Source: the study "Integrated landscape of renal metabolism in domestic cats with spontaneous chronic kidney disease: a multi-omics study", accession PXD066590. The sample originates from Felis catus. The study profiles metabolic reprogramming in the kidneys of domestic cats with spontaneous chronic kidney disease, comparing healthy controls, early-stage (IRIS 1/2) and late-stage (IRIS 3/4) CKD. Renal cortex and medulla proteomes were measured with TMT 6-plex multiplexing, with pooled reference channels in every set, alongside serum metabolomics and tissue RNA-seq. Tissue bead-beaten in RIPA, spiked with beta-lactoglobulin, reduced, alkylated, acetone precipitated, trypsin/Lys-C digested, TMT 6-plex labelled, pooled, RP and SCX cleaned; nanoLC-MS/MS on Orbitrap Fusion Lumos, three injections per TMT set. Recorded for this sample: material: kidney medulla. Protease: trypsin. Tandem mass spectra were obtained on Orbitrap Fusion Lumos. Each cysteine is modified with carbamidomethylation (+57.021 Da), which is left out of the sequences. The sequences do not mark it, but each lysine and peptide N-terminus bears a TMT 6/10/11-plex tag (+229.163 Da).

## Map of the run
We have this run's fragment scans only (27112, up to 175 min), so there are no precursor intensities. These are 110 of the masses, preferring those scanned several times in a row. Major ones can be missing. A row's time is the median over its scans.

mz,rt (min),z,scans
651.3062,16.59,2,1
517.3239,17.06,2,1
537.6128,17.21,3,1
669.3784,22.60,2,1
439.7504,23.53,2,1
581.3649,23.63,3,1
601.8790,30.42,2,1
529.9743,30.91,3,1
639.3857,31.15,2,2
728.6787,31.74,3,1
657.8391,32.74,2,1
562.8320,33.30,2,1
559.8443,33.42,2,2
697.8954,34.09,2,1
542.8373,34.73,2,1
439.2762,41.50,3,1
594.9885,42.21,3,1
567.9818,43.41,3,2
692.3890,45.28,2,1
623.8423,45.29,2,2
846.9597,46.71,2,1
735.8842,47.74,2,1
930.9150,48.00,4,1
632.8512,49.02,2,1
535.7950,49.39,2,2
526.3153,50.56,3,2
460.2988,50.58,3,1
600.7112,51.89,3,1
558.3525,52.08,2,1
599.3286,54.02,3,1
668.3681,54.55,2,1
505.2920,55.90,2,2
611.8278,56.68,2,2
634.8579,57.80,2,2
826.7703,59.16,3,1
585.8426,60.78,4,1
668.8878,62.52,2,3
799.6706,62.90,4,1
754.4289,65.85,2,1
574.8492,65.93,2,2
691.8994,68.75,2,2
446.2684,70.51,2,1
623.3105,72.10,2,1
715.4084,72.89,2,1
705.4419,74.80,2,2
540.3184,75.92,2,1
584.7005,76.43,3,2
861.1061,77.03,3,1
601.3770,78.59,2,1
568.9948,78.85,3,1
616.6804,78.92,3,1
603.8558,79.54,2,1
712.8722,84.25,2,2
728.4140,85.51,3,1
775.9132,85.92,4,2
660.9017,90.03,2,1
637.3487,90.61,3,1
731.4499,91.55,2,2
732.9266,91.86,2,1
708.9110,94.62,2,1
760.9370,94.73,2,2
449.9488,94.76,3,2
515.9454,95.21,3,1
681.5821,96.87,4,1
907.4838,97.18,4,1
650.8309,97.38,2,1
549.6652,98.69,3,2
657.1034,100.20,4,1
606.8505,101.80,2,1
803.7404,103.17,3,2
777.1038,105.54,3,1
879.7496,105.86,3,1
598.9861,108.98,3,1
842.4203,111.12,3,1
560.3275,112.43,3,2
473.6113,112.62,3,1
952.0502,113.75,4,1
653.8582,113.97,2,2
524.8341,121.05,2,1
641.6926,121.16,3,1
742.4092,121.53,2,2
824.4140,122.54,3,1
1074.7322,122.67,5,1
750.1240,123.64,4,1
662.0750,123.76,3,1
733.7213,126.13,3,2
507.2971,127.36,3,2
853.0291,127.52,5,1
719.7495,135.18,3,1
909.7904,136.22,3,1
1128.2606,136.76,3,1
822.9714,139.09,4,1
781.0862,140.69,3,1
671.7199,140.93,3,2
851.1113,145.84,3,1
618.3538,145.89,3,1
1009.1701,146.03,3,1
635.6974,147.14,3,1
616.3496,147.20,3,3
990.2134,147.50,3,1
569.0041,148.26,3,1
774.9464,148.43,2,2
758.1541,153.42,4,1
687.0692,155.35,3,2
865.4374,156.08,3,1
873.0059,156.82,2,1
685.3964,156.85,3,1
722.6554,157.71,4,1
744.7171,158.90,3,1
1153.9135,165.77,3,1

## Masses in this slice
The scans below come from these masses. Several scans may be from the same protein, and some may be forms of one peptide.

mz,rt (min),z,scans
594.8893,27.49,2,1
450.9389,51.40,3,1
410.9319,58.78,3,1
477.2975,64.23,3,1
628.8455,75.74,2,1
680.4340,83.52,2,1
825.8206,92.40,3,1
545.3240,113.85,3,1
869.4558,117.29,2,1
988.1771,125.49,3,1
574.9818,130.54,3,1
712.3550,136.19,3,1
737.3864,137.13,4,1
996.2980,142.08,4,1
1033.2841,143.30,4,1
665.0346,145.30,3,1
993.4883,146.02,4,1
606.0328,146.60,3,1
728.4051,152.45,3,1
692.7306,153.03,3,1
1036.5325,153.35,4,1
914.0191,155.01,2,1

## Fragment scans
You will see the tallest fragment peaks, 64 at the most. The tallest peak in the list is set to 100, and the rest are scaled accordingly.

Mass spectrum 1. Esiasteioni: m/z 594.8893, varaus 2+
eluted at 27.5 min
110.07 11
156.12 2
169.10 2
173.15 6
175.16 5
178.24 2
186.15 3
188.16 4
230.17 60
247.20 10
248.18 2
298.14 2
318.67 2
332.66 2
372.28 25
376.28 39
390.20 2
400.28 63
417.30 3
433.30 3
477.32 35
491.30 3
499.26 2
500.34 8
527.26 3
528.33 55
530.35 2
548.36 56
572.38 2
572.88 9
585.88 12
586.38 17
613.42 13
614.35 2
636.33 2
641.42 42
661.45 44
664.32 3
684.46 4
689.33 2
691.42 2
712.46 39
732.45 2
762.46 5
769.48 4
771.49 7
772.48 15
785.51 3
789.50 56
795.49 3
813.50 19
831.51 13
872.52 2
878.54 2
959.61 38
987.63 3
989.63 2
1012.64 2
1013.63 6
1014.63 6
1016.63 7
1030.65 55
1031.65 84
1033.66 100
Marked peaks: nothing assigned
Putative peptide: none found

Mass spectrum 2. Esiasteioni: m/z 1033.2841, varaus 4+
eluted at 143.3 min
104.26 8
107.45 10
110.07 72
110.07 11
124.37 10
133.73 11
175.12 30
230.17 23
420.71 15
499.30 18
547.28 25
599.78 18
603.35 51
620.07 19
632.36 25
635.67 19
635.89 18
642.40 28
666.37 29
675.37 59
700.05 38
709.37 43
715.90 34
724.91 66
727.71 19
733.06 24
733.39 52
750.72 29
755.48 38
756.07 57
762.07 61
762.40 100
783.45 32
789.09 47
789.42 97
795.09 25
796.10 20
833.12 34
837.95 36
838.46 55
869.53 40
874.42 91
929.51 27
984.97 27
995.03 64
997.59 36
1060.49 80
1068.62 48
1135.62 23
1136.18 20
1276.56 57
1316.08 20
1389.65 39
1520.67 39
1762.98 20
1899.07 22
Marked peaks: y1+ 175.12 | y5+ 547.28 | y8+ 874.42 | y10+ 1060.49 | y12+ 1276.56 | y13+ 1389.65 | y14+ 1520.67 | b4+ 642.40 | b5+ 755.48 | b6+ 869.53 | b7+ 997.59 | b8+ 1068.62 | b9++ 603.35 | b11++ 675.37 | b12++ 724.91 | b14++ 837.95 | b17++ 995.03 | b18+++ 709.37 | b19+++ 733.06 | b20+++ 762.07 | b21+++ 795.09 | b11-H2O++ 666.37 | b12-H2O++ 715.90 | immonium H 110.07 | tag ion 230.17 | b19+++ 13C 733.39 | b20+++ 13C 762.40 | b14++ 13C 838.46
Putative peptide: GIEILNQAHGSVPELSNHASVLIMLTDGEPTEGVTDR isolated at M+1
Match confidence: 99%
Source protein: Inter-alpha-trypsin inhibitor heavy chain H1 (ITIH1, A0ABI8AD18)

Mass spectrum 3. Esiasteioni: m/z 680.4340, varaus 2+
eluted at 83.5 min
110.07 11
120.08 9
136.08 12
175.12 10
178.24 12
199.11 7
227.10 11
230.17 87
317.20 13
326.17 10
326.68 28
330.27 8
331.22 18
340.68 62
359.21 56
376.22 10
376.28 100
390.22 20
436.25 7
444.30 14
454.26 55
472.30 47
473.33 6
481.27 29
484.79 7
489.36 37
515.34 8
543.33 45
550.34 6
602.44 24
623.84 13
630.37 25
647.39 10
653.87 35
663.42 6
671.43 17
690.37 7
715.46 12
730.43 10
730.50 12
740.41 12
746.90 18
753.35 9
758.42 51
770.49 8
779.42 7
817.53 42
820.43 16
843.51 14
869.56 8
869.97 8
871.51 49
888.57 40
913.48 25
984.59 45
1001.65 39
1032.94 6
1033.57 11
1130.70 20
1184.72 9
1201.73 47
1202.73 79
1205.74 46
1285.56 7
Marked peaks: y1+ 376.28 | y2+ 489.36 | y3+ 602.44 | y4+ 730.50 | y5+ 817.53 | y6+ 888.57 | y7+ 1001.65 | b1+ 359.21 | b2+ 472.30 | b3+ 543.33 | b4+ 630.37 | b5+ 758.42 | b6+ 871.51 | b7+ 984.59 | b5-H2O+ 740.41 | a1+ 331.22 | a2+ 444.30 | a3+ 515.34 | a5+ 730.43 | a6+ 843.51 | prec-H2O++ 671.43 | tag ion 230.17
Putative peptide: ELASQLIK
Match confidence: 99%
Source protein: Inter-alpha-trypsin inhibitor heavy chain H1 (ITIH1, A0ABI8AD18)

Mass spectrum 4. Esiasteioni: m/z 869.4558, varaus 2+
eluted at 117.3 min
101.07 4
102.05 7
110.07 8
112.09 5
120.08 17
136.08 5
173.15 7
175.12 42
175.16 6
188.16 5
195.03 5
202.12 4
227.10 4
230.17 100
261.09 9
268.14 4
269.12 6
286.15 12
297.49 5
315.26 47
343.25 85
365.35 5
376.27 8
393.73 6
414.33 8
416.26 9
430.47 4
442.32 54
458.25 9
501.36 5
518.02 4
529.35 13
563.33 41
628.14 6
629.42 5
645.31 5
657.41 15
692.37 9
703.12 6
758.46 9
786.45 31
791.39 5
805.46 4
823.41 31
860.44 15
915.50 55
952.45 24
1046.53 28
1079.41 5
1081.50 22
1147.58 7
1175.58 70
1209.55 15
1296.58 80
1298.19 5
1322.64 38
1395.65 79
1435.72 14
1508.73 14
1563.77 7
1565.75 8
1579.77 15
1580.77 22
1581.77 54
Marked peaks: y1+ 175.12 | y3+ 416.26 | y4+ 563.33 | y5+ 692.37 | y6+ 823.41 | y7+ 952.45 | y8+ 1081.50 | y9+ 1209.55 | y10+ 1296.58 | y11+ 1395.65 | b1+ 343.25 | b2+ 442.32 | b3+ 529.35 | b4+ 657.41 | b5+ 786.45 | b6+ 915.50 | b7+ 1046.53 | b8+ 1175.58 | b9+ 1322.64 | b10+ 1435.72 | y2-NH3+ 286.15 | a1+ 315.26 | a2+ 414.33 | a3+ 501.36 | a4+ 629.42 | a5+ 758.46 | a8+ 1147.58 | prec-H2O++ 860.44 | EM internal 261.09 | immonium Q 101.07 | immonium E 102.05 | immonium R-NH3 112.09 | immonium F 120.08 | tag ion 230.17
Putative peptide: LVSQEEMEFIQR
Match confidence: 99%
Source protein: Alpha-ketoglutarate dehydrogenase subunit 4 (KGD4, A0ABI7XYJ1)

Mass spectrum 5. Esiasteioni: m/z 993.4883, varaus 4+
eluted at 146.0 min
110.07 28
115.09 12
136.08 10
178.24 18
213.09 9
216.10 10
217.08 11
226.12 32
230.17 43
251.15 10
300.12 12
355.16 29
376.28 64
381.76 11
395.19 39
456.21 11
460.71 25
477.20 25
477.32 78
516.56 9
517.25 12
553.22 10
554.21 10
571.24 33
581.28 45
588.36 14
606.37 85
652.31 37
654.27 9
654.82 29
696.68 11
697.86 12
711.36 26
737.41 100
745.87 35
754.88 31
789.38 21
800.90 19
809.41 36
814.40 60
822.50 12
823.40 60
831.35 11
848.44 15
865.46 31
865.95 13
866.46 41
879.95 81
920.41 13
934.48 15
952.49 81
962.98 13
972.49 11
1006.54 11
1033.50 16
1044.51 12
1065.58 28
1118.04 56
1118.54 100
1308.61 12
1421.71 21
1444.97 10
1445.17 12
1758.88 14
Marked peaks: y1+ 376.28 | y2+ 477.32 | y3+ 606.37 | y4+ 737.41 | y5+ 865.46 | y6+ 952.49 | y7+ 1065.58 | b4+ 652.31 | b5+ 789.38 | b5++ 395.19 | b6+ 920.41 | b6++ 460.71 | b7+ 1033.50 | b7++ 517.25 | b8++ 581.28 | b9+ 1308.61 | b9++ 654.82 | b10+ 1421.71 | b10++ 711.36 | b11++ 754.88 | b12++ 823.40 | b13+ 1758.88 | b13++ 879.95 | b17++ 1118.04 | y3-H2O+ 588.36 | y5-NH3+ 848.44 | y6-H2O+ 934.48 | b11-H2O++ 745.87 | b12-H2O++ 814.40 | b15-H2O++ 962.98 | b16-H2O++ 1044.51 | b23-NH3++ 1445.17 | SQ internal 216.10 | TD internal 217.08 | PQ internal 226.12 | HI internal 251.15 | EPQ internal 355.16 | PQET internal 456.21 | PSYE internal 477.20 | PQETD internal 571.24 | immonium H 110.07 | immonium Y 136.08 | tag ion 230.17 | b17++ 13C 1118.54
Putative peptide: SGYDHMLQFLSHIPSYEPQETDTLSQMETK
Match confidence: 99%
Source protein: Periplakin (PPL, A0ABI7WGU8)

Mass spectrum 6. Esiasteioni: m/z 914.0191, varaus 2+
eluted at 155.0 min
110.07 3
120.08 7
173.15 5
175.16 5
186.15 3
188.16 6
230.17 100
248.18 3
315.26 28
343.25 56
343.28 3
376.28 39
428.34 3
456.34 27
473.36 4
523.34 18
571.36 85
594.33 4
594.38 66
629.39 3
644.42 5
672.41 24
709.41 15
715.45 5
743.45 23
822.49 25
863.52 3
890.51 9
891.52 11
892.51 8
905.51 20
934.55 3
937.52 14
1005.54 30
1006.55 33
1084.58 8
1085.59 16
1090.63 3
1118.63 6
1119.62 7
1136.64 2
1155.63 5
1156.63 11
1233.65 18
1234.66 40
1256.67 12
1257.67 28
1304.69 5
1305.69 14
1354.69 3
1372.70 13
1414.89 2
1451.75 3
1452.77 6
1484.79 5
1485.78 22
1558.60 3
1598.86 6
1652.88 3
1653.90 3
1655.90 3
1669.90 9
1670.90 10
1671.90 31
Marked peaks: y1+ 376.28 | y2+ 523.34 | y3+ 594.38 | y4+ 709.41 | y5+ 822.49 | y6+ 937.52 | y7+ 1084.58 | y8+ 1155.63 | y9+ 1256.67 | y11+ 1484.79 | b1+ 343.25 | b2+ 456.34 | b3+ 571.36 | b4+ 672.41 | b5+ 743.45 | b6+ 890.51 | b7+ 1005.54 | b8+ 1118.63 | b9+ 1233.65 | b10+ 1304.69 | b11+ 1451.75 | a1+ 315.26 | a2+ 428.34 | a4+ 644.42 | a5+ 715.45 | a8+ 1090.63 | prec-NH3++ 905.51 | immonium F 120.08 | tag ion 230.17 | b7+ 13C 1006.55 | b8+ 13C 1119.62
Putative peptide: LLDTAFDLDAFK
Match confidence: 99%
Source protein: 2-oxoglutarate dehydrogenase complex component E1 (OGDH, A0ABI7XT75)

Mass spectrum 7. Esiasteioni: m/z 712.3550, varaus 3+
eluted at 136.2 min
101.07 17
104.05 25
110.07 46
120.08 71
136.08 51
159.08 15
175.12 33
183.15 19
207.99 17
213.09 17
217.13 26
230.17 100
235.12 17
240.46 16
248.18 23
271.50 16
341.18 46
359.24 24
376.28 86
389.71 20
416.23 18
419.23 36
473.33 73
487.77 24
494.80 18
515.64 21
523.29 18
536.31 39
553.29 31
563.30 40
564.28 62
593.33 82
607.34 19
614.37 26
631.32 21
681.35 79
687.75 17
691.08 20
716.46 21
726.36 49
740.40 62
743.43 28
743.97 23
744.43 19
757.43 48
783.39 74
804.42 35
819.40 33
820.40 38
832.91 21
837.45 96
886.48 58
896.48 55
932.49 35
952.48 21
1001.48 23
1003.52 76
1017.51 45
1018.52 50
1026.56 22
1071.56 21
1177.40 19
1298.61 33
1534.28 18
Marked peaks: y1+ 376.28 | y2+ 536.31 | y3+ 593.33 | y4+ 740.40 | y5+ 837.45 | y5++ 419.23 | y6+ 952.48 | b2+ 416.23 | b3+ 563.30 | b4+ 726.36 | b5+ 783.39 | b6+ 896.48 | b10+ 1298.61 | immonium F 120.08 | immonium Y 136.08 | tag ion 230.17
Putative peptide: EGFYGLSAEDPFGCK
Match confidence: 99%
Source protein: Laminin subunit beta 1 (LAMB1, A0ABI7X5Y1)

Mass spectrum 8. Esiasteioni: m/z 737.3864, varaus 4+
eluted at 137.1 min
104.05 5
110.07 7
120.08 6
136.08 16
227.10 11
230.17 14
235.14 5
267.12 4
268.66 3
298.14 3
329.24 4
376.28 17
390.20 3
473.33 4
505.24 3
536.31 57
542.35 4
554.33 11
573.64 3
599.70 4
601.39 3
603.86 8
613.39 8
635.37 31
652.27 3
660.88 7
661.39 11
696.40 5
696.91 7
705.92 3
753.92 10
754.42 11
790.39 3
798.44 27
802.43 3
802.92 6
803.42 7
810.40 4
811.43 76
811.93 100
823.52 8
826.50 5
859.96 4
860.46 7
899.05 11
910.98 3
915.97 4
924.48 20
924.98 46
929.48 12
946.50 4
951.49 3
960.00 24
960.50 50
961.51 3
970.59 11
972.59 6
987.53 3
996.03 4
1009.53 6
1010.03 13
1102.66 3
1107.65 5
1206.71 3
Marked peaks: y1+ 376.28 | y2+ 536.31 | y2++ 268.66 | y3+ 635.37 | y4+ 798.44 | y5+ 929.48 | b1+ 329.24 | b3+ 542.35 | b4+ 613.39 | b6+ 823.52 | b7+ 970.59 | b8+ 1107.65 | b8++ 554.33 | b9+ 1206.71 | b9++ 603.86 | b10++ 660.88 | b11++ 696.40 | b12++ 753.92 | b13++ 811.43 | b14++ 859.96 | b15++ 924.48 | b16++ 960.00 | b17++ 1009.53 | b13-H2O++ 802.43 | b13-NH3++ 802.92 | b15-NH3++ 915.97 | b16-NH3++ 951.49 | PE internal 227.10 | PEA internal 298.14 | immonium M 104.05 | immonium H 110.07 | immonium F 120.08 | immonium Y 136.08 | tag ion 230.17 | b11++ 13C 696.91 | b12++ 13C 754.42 | b13-NH3++ 13C 803.42 | b13++ 13C 811.93 | b16++ 13C 960.50 | b17++ 13C 1010.03
Putative peptide: VVNAPIFHVNADDPEAVMYVCK
Match confidence: 99%
Source protein: 2-oxoglutarate dehydrogenase complex component E1 (OGDH, A0ABI7XT75)

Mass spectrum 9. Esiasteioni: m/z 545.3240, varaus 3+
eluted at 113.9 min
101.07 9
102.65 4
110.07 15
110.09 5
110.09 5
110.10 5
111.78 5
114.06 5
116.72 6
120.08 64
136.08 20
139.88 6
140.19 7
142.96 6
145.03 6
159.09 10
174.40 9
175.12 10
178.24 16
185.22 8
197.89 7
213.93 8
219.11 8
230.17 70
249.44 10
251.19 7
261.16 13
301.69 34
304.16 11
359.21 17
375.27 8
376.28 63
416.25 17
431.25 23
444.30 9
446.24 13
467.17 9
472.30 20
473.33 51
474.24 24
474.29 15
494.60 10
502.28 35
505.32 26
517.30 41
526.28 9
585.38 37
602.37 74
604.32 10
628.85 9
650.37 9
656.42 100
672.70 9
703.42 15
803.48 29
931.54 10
Marked peaks: y1+ 376.28 | y2+ 505.32 | y3+ 602.37 | y3++ 301.69 | y4+ 703.42 | b1+ 359.21 | b2+ 472.30 | b3+ 585.38 | b4+ 656.42 | b5+ 803.48 | b6+ 931.54 | a2+ 444.30 | AF internal 219.11 | immonium Q 101.07 | immonium F 120.08 | tag ion 230.17
Putative peptide: ELLAFQTPEK
Match confidence: 99%
Source protein: ubiquitinyl hydrolase 1 (USP9X, A0ABI7VT63)

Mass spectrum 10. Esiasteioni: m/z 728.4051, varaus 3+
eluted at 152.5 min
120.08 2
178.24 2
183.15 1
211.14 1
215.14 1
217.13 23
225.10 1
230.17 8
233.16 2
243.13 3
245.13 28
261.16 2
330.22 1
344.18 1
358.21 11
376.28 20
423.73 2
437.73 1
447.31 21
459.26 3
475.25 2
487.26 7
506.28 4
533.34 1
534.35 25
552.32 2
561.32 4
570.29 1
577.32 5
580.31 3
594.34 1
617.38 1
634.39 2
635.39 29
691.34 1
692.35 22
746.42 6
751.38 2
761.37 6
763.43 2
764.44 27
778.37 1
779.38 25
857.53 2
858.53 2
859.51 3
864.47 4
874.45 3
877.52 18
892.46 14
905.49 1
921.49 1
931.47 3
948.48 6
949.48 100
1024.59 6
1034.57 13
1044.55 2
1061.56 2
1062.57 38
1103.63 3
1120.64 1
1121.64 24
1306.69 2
Marked peaks: y1+ 376.28 | y2+ 447.31 | y3+ 534.35 | y4+ 635.39 | y5+ 764.44 | y6+ 877.52 | y7+ 1024.59 | y8+ 1121.64 | y8++ 561.32 | b2+ 506.28 | b3+ 577.32 | b4+ 692.35 | b5+ 779.38 | b6+ 892.46 | b7+ 949.48 | b8+ 1062.57 | b10+ 1306.69 | y4-H2O+ 617.38 | y6-H2O+ 859.51 | y8-H2O+ 1103.63 | y8-H2O++ 552.32 | b5-H2O+ 761.37 | b6-H2O+ 874.45 | b7-H2O+ 931.47 | b8-H2O+ 1044.55 | a5+ 751.38 | a6+ 864.47 | a7+ 921.49 | a8+ 1034.57 | IP-CO internal 183.15 | IP internal 211.14 | LE-CO internal 215.14 | PF-CO internal 217.13 | FL-CO internal 233.16 | LE internal 243.13 | PF internal 245.13 | FL internal 261.16 | LET internal 344.18 | IPF internal 358.21 | PFLE internal 487.26 | immonium F 120.08 | tag ion 230.17
Putative peptide: EFADSLGIPFLETSAK
Match confidence: 99%
Source protein: small monomeric GTPase (RAB1A, A0ABI7ZMN3)

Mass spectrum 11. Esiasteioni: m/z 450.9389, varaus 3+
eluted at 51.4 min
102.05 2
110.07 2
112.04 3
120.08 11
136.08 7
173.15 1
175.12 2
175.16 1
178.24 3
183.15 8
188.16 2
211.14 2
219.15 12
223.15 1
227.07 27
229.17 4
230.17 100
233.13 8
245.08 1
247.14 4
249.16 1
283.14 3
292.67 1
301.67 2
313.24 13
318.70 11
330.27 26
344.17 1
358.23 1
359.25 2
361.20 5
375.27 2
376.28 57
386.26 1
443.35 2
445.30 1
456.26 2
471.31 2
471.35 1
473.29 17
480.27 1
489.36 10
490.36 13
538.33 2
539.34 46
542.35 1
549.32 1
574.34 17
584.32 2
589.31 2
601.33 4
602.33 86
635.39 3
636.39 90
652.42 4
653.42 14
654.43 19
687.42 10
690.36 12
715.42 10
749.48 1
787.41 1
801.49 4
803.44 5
Marked peaks: nothing assigned
Putative peptide: no confident match

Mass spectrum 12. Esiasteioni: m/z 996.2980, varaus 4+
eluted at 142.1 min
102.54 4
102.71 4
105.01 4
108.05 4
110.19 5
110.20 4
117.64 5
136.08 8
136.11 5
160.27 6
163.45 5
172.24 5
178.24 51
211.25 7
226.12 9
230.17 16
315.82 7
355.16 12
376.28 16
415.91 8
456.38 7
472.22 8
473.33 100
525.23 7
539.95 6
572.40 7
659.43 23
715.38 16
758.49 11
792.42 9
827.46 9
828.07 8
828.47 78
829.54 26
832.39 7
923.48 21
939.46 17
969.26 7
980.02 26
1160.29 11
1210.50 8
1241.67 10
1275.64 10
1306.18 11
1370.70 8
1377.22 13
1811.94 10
Marked peaks: y1+ 376.28 | y2+ 473.33 | y4+ 659.43 | y5+ 758.49 | y6+ 829.54 | b5+ 715.38 | b6+ 828.47 | b11+ 1370.70 | b16++ 923.48 | b17++ 980.02 | b23++ 1306.18 | b25++ 1377.22 | PQ internal 226.12 | PQE internal 355.16 | tag ion 230.17
Putative peptide: GGEELLPQESTPVAAHLPQNLEAAAATQVAVSVPK isolated at M+1
Match confidence: 90%
Source protein: Eukaryotic translation initiation factor 4 gamma 1 (EIF4G1, A0ABI7YJP0)

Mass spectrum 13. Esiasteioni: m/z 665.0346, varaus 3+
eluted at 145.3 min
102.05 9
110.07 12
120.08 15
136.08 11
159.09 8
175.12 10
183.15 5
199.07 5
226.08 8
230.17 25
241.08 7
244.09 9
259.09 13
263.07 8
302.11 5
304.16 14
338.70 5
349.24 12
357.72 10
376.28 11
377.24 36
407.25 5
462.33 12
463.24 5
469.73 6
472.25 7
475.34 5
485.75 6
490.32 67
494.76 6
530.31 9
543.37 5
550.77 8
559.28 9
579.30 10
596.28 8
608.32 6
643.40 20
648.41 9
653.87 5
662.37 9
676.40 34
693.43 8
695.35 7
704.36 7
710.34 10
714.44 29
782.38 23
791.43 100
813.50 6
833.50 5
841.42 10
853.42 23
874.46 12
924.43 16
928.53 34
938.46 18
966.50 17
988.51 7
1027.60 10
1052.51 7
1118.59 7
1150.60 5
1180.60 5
Marked peaks: y1+ 175.12 | y5+ 608.32 | y6+ 695.35 | y7+ 782.38 | y8+ 853.42 | y9+ 966.50 | y11+ 1180.60 | b4+ 530.31 | b5+ 643.40 | b6+ 714.44 | b7+ 813.50 | b8+ 928.53 | b9+ 1027.60 | immonium F 120.08 | tag ion 230.17
Putative peptide: ATAGLAVDVIASSFGQTR
Match confidence: 99%
Source protein: Arginase (ARG2, A0ABI7YR48)

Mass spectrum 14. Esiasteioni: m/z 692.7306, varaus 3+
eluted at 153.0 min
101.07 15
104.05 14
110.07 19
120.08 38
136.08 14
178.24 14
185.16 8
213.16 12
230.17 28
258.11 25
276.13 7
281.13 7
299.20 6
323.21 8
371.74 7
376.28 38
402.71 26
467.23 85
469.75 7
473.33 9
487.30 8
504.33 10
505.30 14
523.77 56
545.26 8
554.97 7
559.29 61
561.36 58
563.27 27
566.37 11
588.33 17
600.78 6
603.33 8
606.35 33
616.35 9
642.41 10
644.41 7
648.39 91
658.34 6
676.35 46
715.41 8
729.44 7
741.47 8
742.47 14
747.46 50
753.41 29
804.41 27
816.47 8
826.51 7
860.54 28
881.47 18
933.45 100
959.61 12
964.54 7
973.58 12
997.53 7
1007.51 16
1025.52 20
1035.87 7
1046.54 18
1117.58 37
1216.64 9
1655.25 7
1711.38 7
Marked peaks: y1+ 376.28 | y2+ 504.33 | y3+ 561.36 | y4+ 648.39 | y5+ 747.46 | y6+ 860.54 | y7+ 959.61 | b3+ 563.27 | b4+ 676.35 | b5+ 804.41 | b6+ 933.45 | b7+ 1046.54 | b8+ 1117.58 | b9+ 1216.64 | y5-H2O+ 729.44 | b3-H2O+ 545.26 | b4-H2O+ 658.34 | VL-CO internal 185.16 | VL internal 213.16 | QE internal 258.11 | immonium Q 101.07 | immonium M 104.05 | tag ion 230.17
Putative peptide: DMSIQELAVLVSGQK
Match confidence: 99%
Source protein: Periplakin (PPL, A0ABI7WGU8)

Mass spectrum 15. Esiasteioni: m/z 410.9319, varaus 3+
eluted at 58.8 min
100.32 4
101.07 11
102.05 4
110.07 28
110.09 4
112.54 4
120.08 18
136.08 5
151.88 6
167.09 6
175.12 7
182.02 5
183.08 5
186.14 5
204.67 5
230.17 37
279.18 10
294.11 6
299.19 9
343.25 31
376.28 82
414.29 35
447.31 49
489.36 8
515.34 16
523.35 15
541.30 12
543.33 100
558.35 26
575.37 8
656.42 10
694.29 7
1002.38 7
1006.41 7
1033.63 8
Marked peaks: y1+ 376.28 | y2+ 447.31 | y3+ 575.37 | b1+ 343.25 | b2+ 414.29 | b3+ 543.33 | b4+ 656.42 | y3-NH3+ 558.35 | a3+ 515.34 | immonium Q 101.07 | immonium E 102.05 | tag ion 230.17
Putative peptide: LAELQAK
Match confidence: 98%
Source protein: Programmed cell death 5 (PDCD5, A0ABI7W7V1)

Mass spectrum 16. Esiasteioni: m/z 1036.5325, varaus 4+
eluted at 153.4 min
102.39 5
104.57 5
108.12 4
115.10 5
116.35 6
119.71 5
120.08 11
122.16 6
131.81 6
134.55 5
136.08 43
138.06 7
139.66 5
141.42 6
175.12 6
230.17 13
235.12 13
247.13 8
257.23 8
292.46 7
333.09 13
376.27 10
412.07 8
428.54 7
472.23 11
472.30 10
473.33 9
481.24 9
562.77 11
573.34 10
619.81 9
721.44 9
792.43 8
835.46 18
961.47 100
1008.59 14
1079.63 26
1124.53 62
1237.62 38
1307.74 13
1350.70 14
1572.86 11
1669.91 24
Marked peaks: y1+ 175.12 | y9+ 1008.59 | y10+ 1079.63 | y12+ 1307.74 | y14+ 1572.86 | y15+ 1669.91 | y15++ 835.46 | b2+ 472.30 | b3+ 573.34 | b7+ 961.47 | b8+ 1124.53 | b9+ 1237.62 | b10+ 1350.70 | PH internal 235.12 | CDG internal 333.09 | immonium F 120.08 | immonium Y 136.08 | tag ion 230.17
Putative peptide: ELTGSEDYLLLACDGFFDVVPHQEVAGLVQSHLVR
Match confidence: 90%
Source protein: PPM-type phosphatase domain-containing protein (PPM1F, A0ABI8A8B7)

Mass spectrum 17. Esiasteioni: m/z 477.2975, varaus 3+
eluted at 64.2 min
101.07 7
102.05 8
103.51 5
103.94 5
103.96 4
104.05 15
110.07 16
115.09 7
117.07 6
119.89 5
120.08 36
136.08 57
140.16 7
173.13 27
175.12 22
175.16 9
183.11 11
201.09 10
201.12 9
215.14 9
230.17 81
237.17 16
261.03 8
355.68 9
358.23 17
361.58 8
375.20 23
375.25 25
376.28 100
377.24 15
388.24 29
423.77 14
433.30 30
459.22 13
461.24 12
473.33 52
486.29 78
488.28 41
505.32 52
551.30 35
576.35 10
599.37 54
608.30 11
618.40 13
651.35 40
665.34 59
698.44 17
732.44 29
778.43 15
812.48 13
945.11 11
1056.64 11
Marked peaks: y1+ 376.28 | y2+ 505.32 | y3+ 618.40 | y4+ 732.44 | b1+ 358.23 | b2+ 486.29 | b3+ 599.37 | b4+ 698.44 | b5+ 812.48 | immonium Q 101.07 | immonium E 102.05 | tag ion 230.17
Putative peptide: QQLVNLEK
Match confidence: 99%
Source protein: Periplakin (PPL, A0ABI7WGU8)

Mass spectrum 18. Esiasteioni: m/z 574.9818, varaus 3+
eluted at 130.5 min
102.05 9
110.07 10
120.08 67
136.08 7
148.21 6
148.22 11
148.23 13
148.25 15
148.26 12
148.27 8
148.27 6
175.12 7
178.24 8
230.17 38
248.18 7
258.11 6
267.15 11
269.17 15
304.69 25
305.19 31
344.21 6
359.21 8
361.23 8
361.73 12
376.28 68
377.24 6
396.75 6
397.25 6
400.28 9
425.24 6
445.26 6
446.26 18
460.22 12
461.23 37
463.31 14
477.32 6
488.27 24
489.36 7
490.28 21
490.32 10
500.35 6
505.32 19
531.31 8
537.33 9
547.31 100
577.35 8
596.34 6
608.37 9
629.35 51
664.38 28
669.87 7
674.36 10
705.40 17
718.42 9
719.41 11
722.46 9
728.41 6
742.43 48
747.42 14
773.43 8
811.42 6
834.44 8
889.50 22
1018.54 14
Marked peaks: y1+ 376.28 | y2+ 505.32 | y4+ 705.40 | y5+ 834.44 | b1+ 344.21 | b4+ 629.35 | b5+ 742.43 | b6+ 889.50 | b7+ 1018.54 | immonium E 102.05 | immonium F 120.08 | tag ion 230.17
Putative peptide: NIGDLFEEAEK
Match confidence: 99%
Source protein: Laminin subunit beta 1 (LAMB1, A0ABI7X5Y1)

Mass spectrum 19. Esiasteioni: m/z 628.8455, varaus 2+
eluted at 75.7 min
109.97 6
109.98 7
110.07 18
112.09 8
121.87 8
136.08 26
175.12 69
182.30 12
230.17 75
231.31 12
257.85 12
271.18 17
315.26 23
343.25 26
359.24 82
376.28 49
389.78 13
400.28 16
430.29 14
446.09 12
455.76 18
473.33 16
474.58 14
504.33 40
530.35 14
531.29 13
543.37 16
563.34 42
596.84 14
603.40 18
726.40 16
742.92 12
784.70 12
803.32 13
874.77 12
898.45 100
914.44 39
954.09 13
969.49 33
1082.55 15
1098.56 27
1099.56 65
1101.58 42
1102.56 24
Marked peaks: y1+ 175.12 | y3+ 359.24 | y5+ 531.29 | y8+ 914.44 | b1+ 343.25 | b2+ 400.28 | b3+ 563.34 | b4+ 726.40 | b6+ 898.45 | b7+ 969.49 | y2-NH3+ 271.18 | a1+ 315.26 | immonium R-NH3 112.09 | immonium Y 136.08 | tag ion 230.17
Putative peptide: LGYYGDALR
Match confidence: 99%
Source protein: Laminin subunit beta 1 (LAMB1, A0ABI7X5Y1)

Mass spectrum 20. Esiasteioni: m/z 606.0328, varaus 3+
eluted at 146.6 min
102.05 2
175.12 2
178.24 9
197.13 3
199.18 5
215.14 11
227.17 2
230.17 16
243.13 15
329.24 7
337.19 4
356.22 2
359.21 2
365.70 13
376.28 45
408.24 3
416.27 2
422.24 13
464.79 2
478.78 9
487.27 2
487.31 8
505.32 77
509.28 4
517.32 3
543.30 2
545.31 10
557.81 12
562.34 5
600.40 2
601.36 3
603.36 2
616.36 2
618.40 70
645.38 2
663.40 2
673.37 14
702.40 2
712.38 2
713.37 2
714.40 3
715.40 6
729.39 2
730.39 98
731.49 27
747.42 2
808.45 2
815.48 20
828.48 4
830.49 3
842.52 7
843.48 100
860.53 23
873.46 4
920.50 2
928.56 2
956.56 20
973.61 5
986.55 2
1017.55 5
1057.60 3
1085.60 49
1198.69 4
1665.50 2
Marked peaks: y1+ 376.28 | y2+ 505.32 | y3+ 618.40 | y4+ 731.49 | y5+ 860.53 | y6+ 973.61 | y6++ 487.31 | b1+ 329.24 | b2+ 416.27 | b3+ 545.31 | b4+ 673.37 | b5+ 730.39 | b6+ 843.48 | b7+ 956.56 | b8+ 1085.60 | b9+ 1198.69 | y3-H2O+ 600.40 | y5-H2O+ 842.52 | b5-H2O+ 712.38 | b5-NH3+ 713.37 | a3+ 517.32 | a4+ 645.38 | a5+ 702.40 | a6+ 815.48 | a7+ 928.56 | a8+ 1057.60 | LI-CO internal 199.18 | IE-CO internal 215.14 | LI internal 227.17 | IE internal 243.13 | LIE internal 356.22 | immonium E 102.05 | tag ion 230.17
Putative peptide: VSEQGLIEILEK
Match confidence: 99%
Source protein: Programmed cell death 5 (PDCD5, A0ABI7W7V1)

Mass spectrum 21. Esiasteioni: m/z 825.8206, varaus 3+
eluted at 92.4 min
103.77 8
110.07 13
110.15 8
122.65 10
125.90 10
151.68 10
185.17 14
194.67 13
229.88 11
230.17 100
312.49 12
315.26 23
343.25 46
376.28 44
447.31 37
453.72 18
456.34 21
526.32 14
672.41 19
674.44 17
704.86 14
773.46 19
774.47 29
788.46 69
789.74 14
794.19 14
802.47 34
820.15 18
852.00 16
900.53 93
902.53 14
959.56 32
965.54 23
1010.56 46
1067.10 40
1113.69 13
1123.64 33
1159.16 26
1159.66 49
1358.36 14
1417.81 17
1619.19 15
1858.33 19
Marked peaks: y1+ 376.28 | y2+ 447.31 | y4+ 674.44 | y6+ 900.53 | y8+ 1417.81 | y10++ 802.47 | y11++ 852.00 | y12++ 902.53 | y14++ 1010.56 | y15++ 1067.10 | b1+ 343.25 | b2+ 456.34 | b4+ 672.41 | b5+ 773.46 | b7+ 959.56 | b10++ 788.46 | b13++ 965.54 | a1+ 315.26 | prec-NH3+++ 820.15 | tag ion 230.17
Putative peptide: LISETVSVCKPEQVAK
Match confidence: 99%
Source protein: 3-dehydrosphinganine reductase (A0ABI7X8I9)

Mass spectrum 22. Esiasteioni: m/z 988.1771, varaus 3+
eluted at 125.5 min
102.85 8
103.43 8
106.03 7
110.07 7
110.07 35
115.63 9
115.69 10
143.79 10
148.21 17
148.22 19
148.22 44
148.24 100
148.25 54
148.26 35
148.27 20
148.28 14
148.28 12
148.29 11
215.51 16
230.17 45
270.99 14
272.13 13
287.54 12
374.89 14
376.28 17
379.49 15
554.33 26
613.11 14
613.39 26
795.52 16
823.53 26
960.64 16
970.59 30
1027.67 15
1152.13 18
Against scan 8, the neutral mass is about 15.99 Da heavier. The peaks in common include scan 8's b4+, b6+, b7+, b8++ and y1+.
Marked peaks: y1+ 376.28 | b4+ 613.39 | b6+ 823.53 | b7+ 970.59 | b8++ 554.33 | immonium H 110.07 | tag ion 230.17
Putative peptide: VVNAPIFHVNADDPEAVM(+15.99)YVCK
Match confidence: 60%
Source protein: 2-oxoglutarate dehydrogenase complex component E1 (OGDH, A0ABI7XT75), if the peptide is right

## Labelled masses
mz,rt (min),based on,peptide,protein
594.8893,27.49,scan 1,unlabelled,-
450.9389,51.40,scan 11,unlabelled,-
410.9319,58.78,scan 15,LAELQAK,PDCD5
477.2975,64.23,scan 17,QQLVNLEK,PPL
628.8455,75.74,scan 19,LGYYGDALR,LAMB1
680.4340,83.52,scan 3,ELASQLIK,ITIH1
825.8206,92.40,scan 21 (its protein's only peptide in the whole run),LISETVSVCKPEQVAK,3-dehydrosphinganine reductase (A0ABI7X8I9) (rests on one peptide)
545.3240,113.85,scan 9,ELLAFQTPEK,USP9X
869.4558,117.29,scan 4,LVSQEEMEFIQR,KGD4
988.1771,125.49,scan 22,VVNAPIFHVNADDPEAVM(+15.99)YVCK (uncertain),"OGDH, if the peptide is right"
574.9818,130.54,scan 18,NIGDLFEEAEK,LAMB1
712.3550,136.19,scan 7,EGFYGLSAEDPFGCK,LAMB1
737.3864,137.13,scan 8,VVNAPIFHVNADDPEAVMYVCK,OGDH
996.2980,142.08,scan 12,GGEELLPQESTPVAAHLPQNLEAAAATQVAVSVPK isolated at M+1,EIF4G1
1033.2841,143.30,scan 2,GIEILNQAHGSVPELSNHASVLIMLTDGEPTEGVTDR isolated at M+1,ITIH1
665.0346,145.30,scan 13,ATAGLAVDVIASSFGQTR,ARG2
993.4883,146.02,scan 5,SGYDHMLQFLSHIPSYEPQETDTLSQMETK,PPL
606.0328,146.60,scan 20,VSEQGLIEILEK,PDCD5
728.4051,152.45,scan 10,EFADSLGIPFLETSAK,RAB1A
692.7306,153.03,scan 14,DMSIQELAVLVSGQK,PPL
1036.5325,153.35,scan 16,ELTGSEDYLLLACDGFFDVVPHQEVAGLVQSHLVR,PPM1F
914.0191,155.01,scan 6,LLDTAFDLDAFK,OGDH

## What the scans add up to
- Scans 2 and 3: 2 peptides of Inter-alpha-trypsin inhibitor heavy chain H1 (ITIH1, A0ABI8AD18). These scans cover residues 214-221 and 376-412 of its 910 residues.
- Scans 5, 14 and 17: 3 peptides of Periplakin (PPL, A0ABI7WGU8). These scans cover residues 736-765, 1482-1489 and 1739-1753 of its 1753 residues.
- Scans 6 and 8: 2 peptides of 2-oxoglutarate dehydrogenase complex component E1 (OGDH, A0ABI7XT75). These scans cover residues 478-499 and 1020-1031 of its 1034 residues. Scan 22 may belong here too.
- Scans 7, 18 and 19: 3 peptides of Laminin subunit beta 1 (LAMB1, A0ABI7X5Y1). These scans cover residues 442-456, 1014-1022 and 1245-1255 of its 1786 residues.
- Scans 15 and 20: 2 peptides of Programmed cell death 5 (PDCD5, A0ABI7W7V1). These scans cover residues 86-92 and 159-170 of its 197 residues.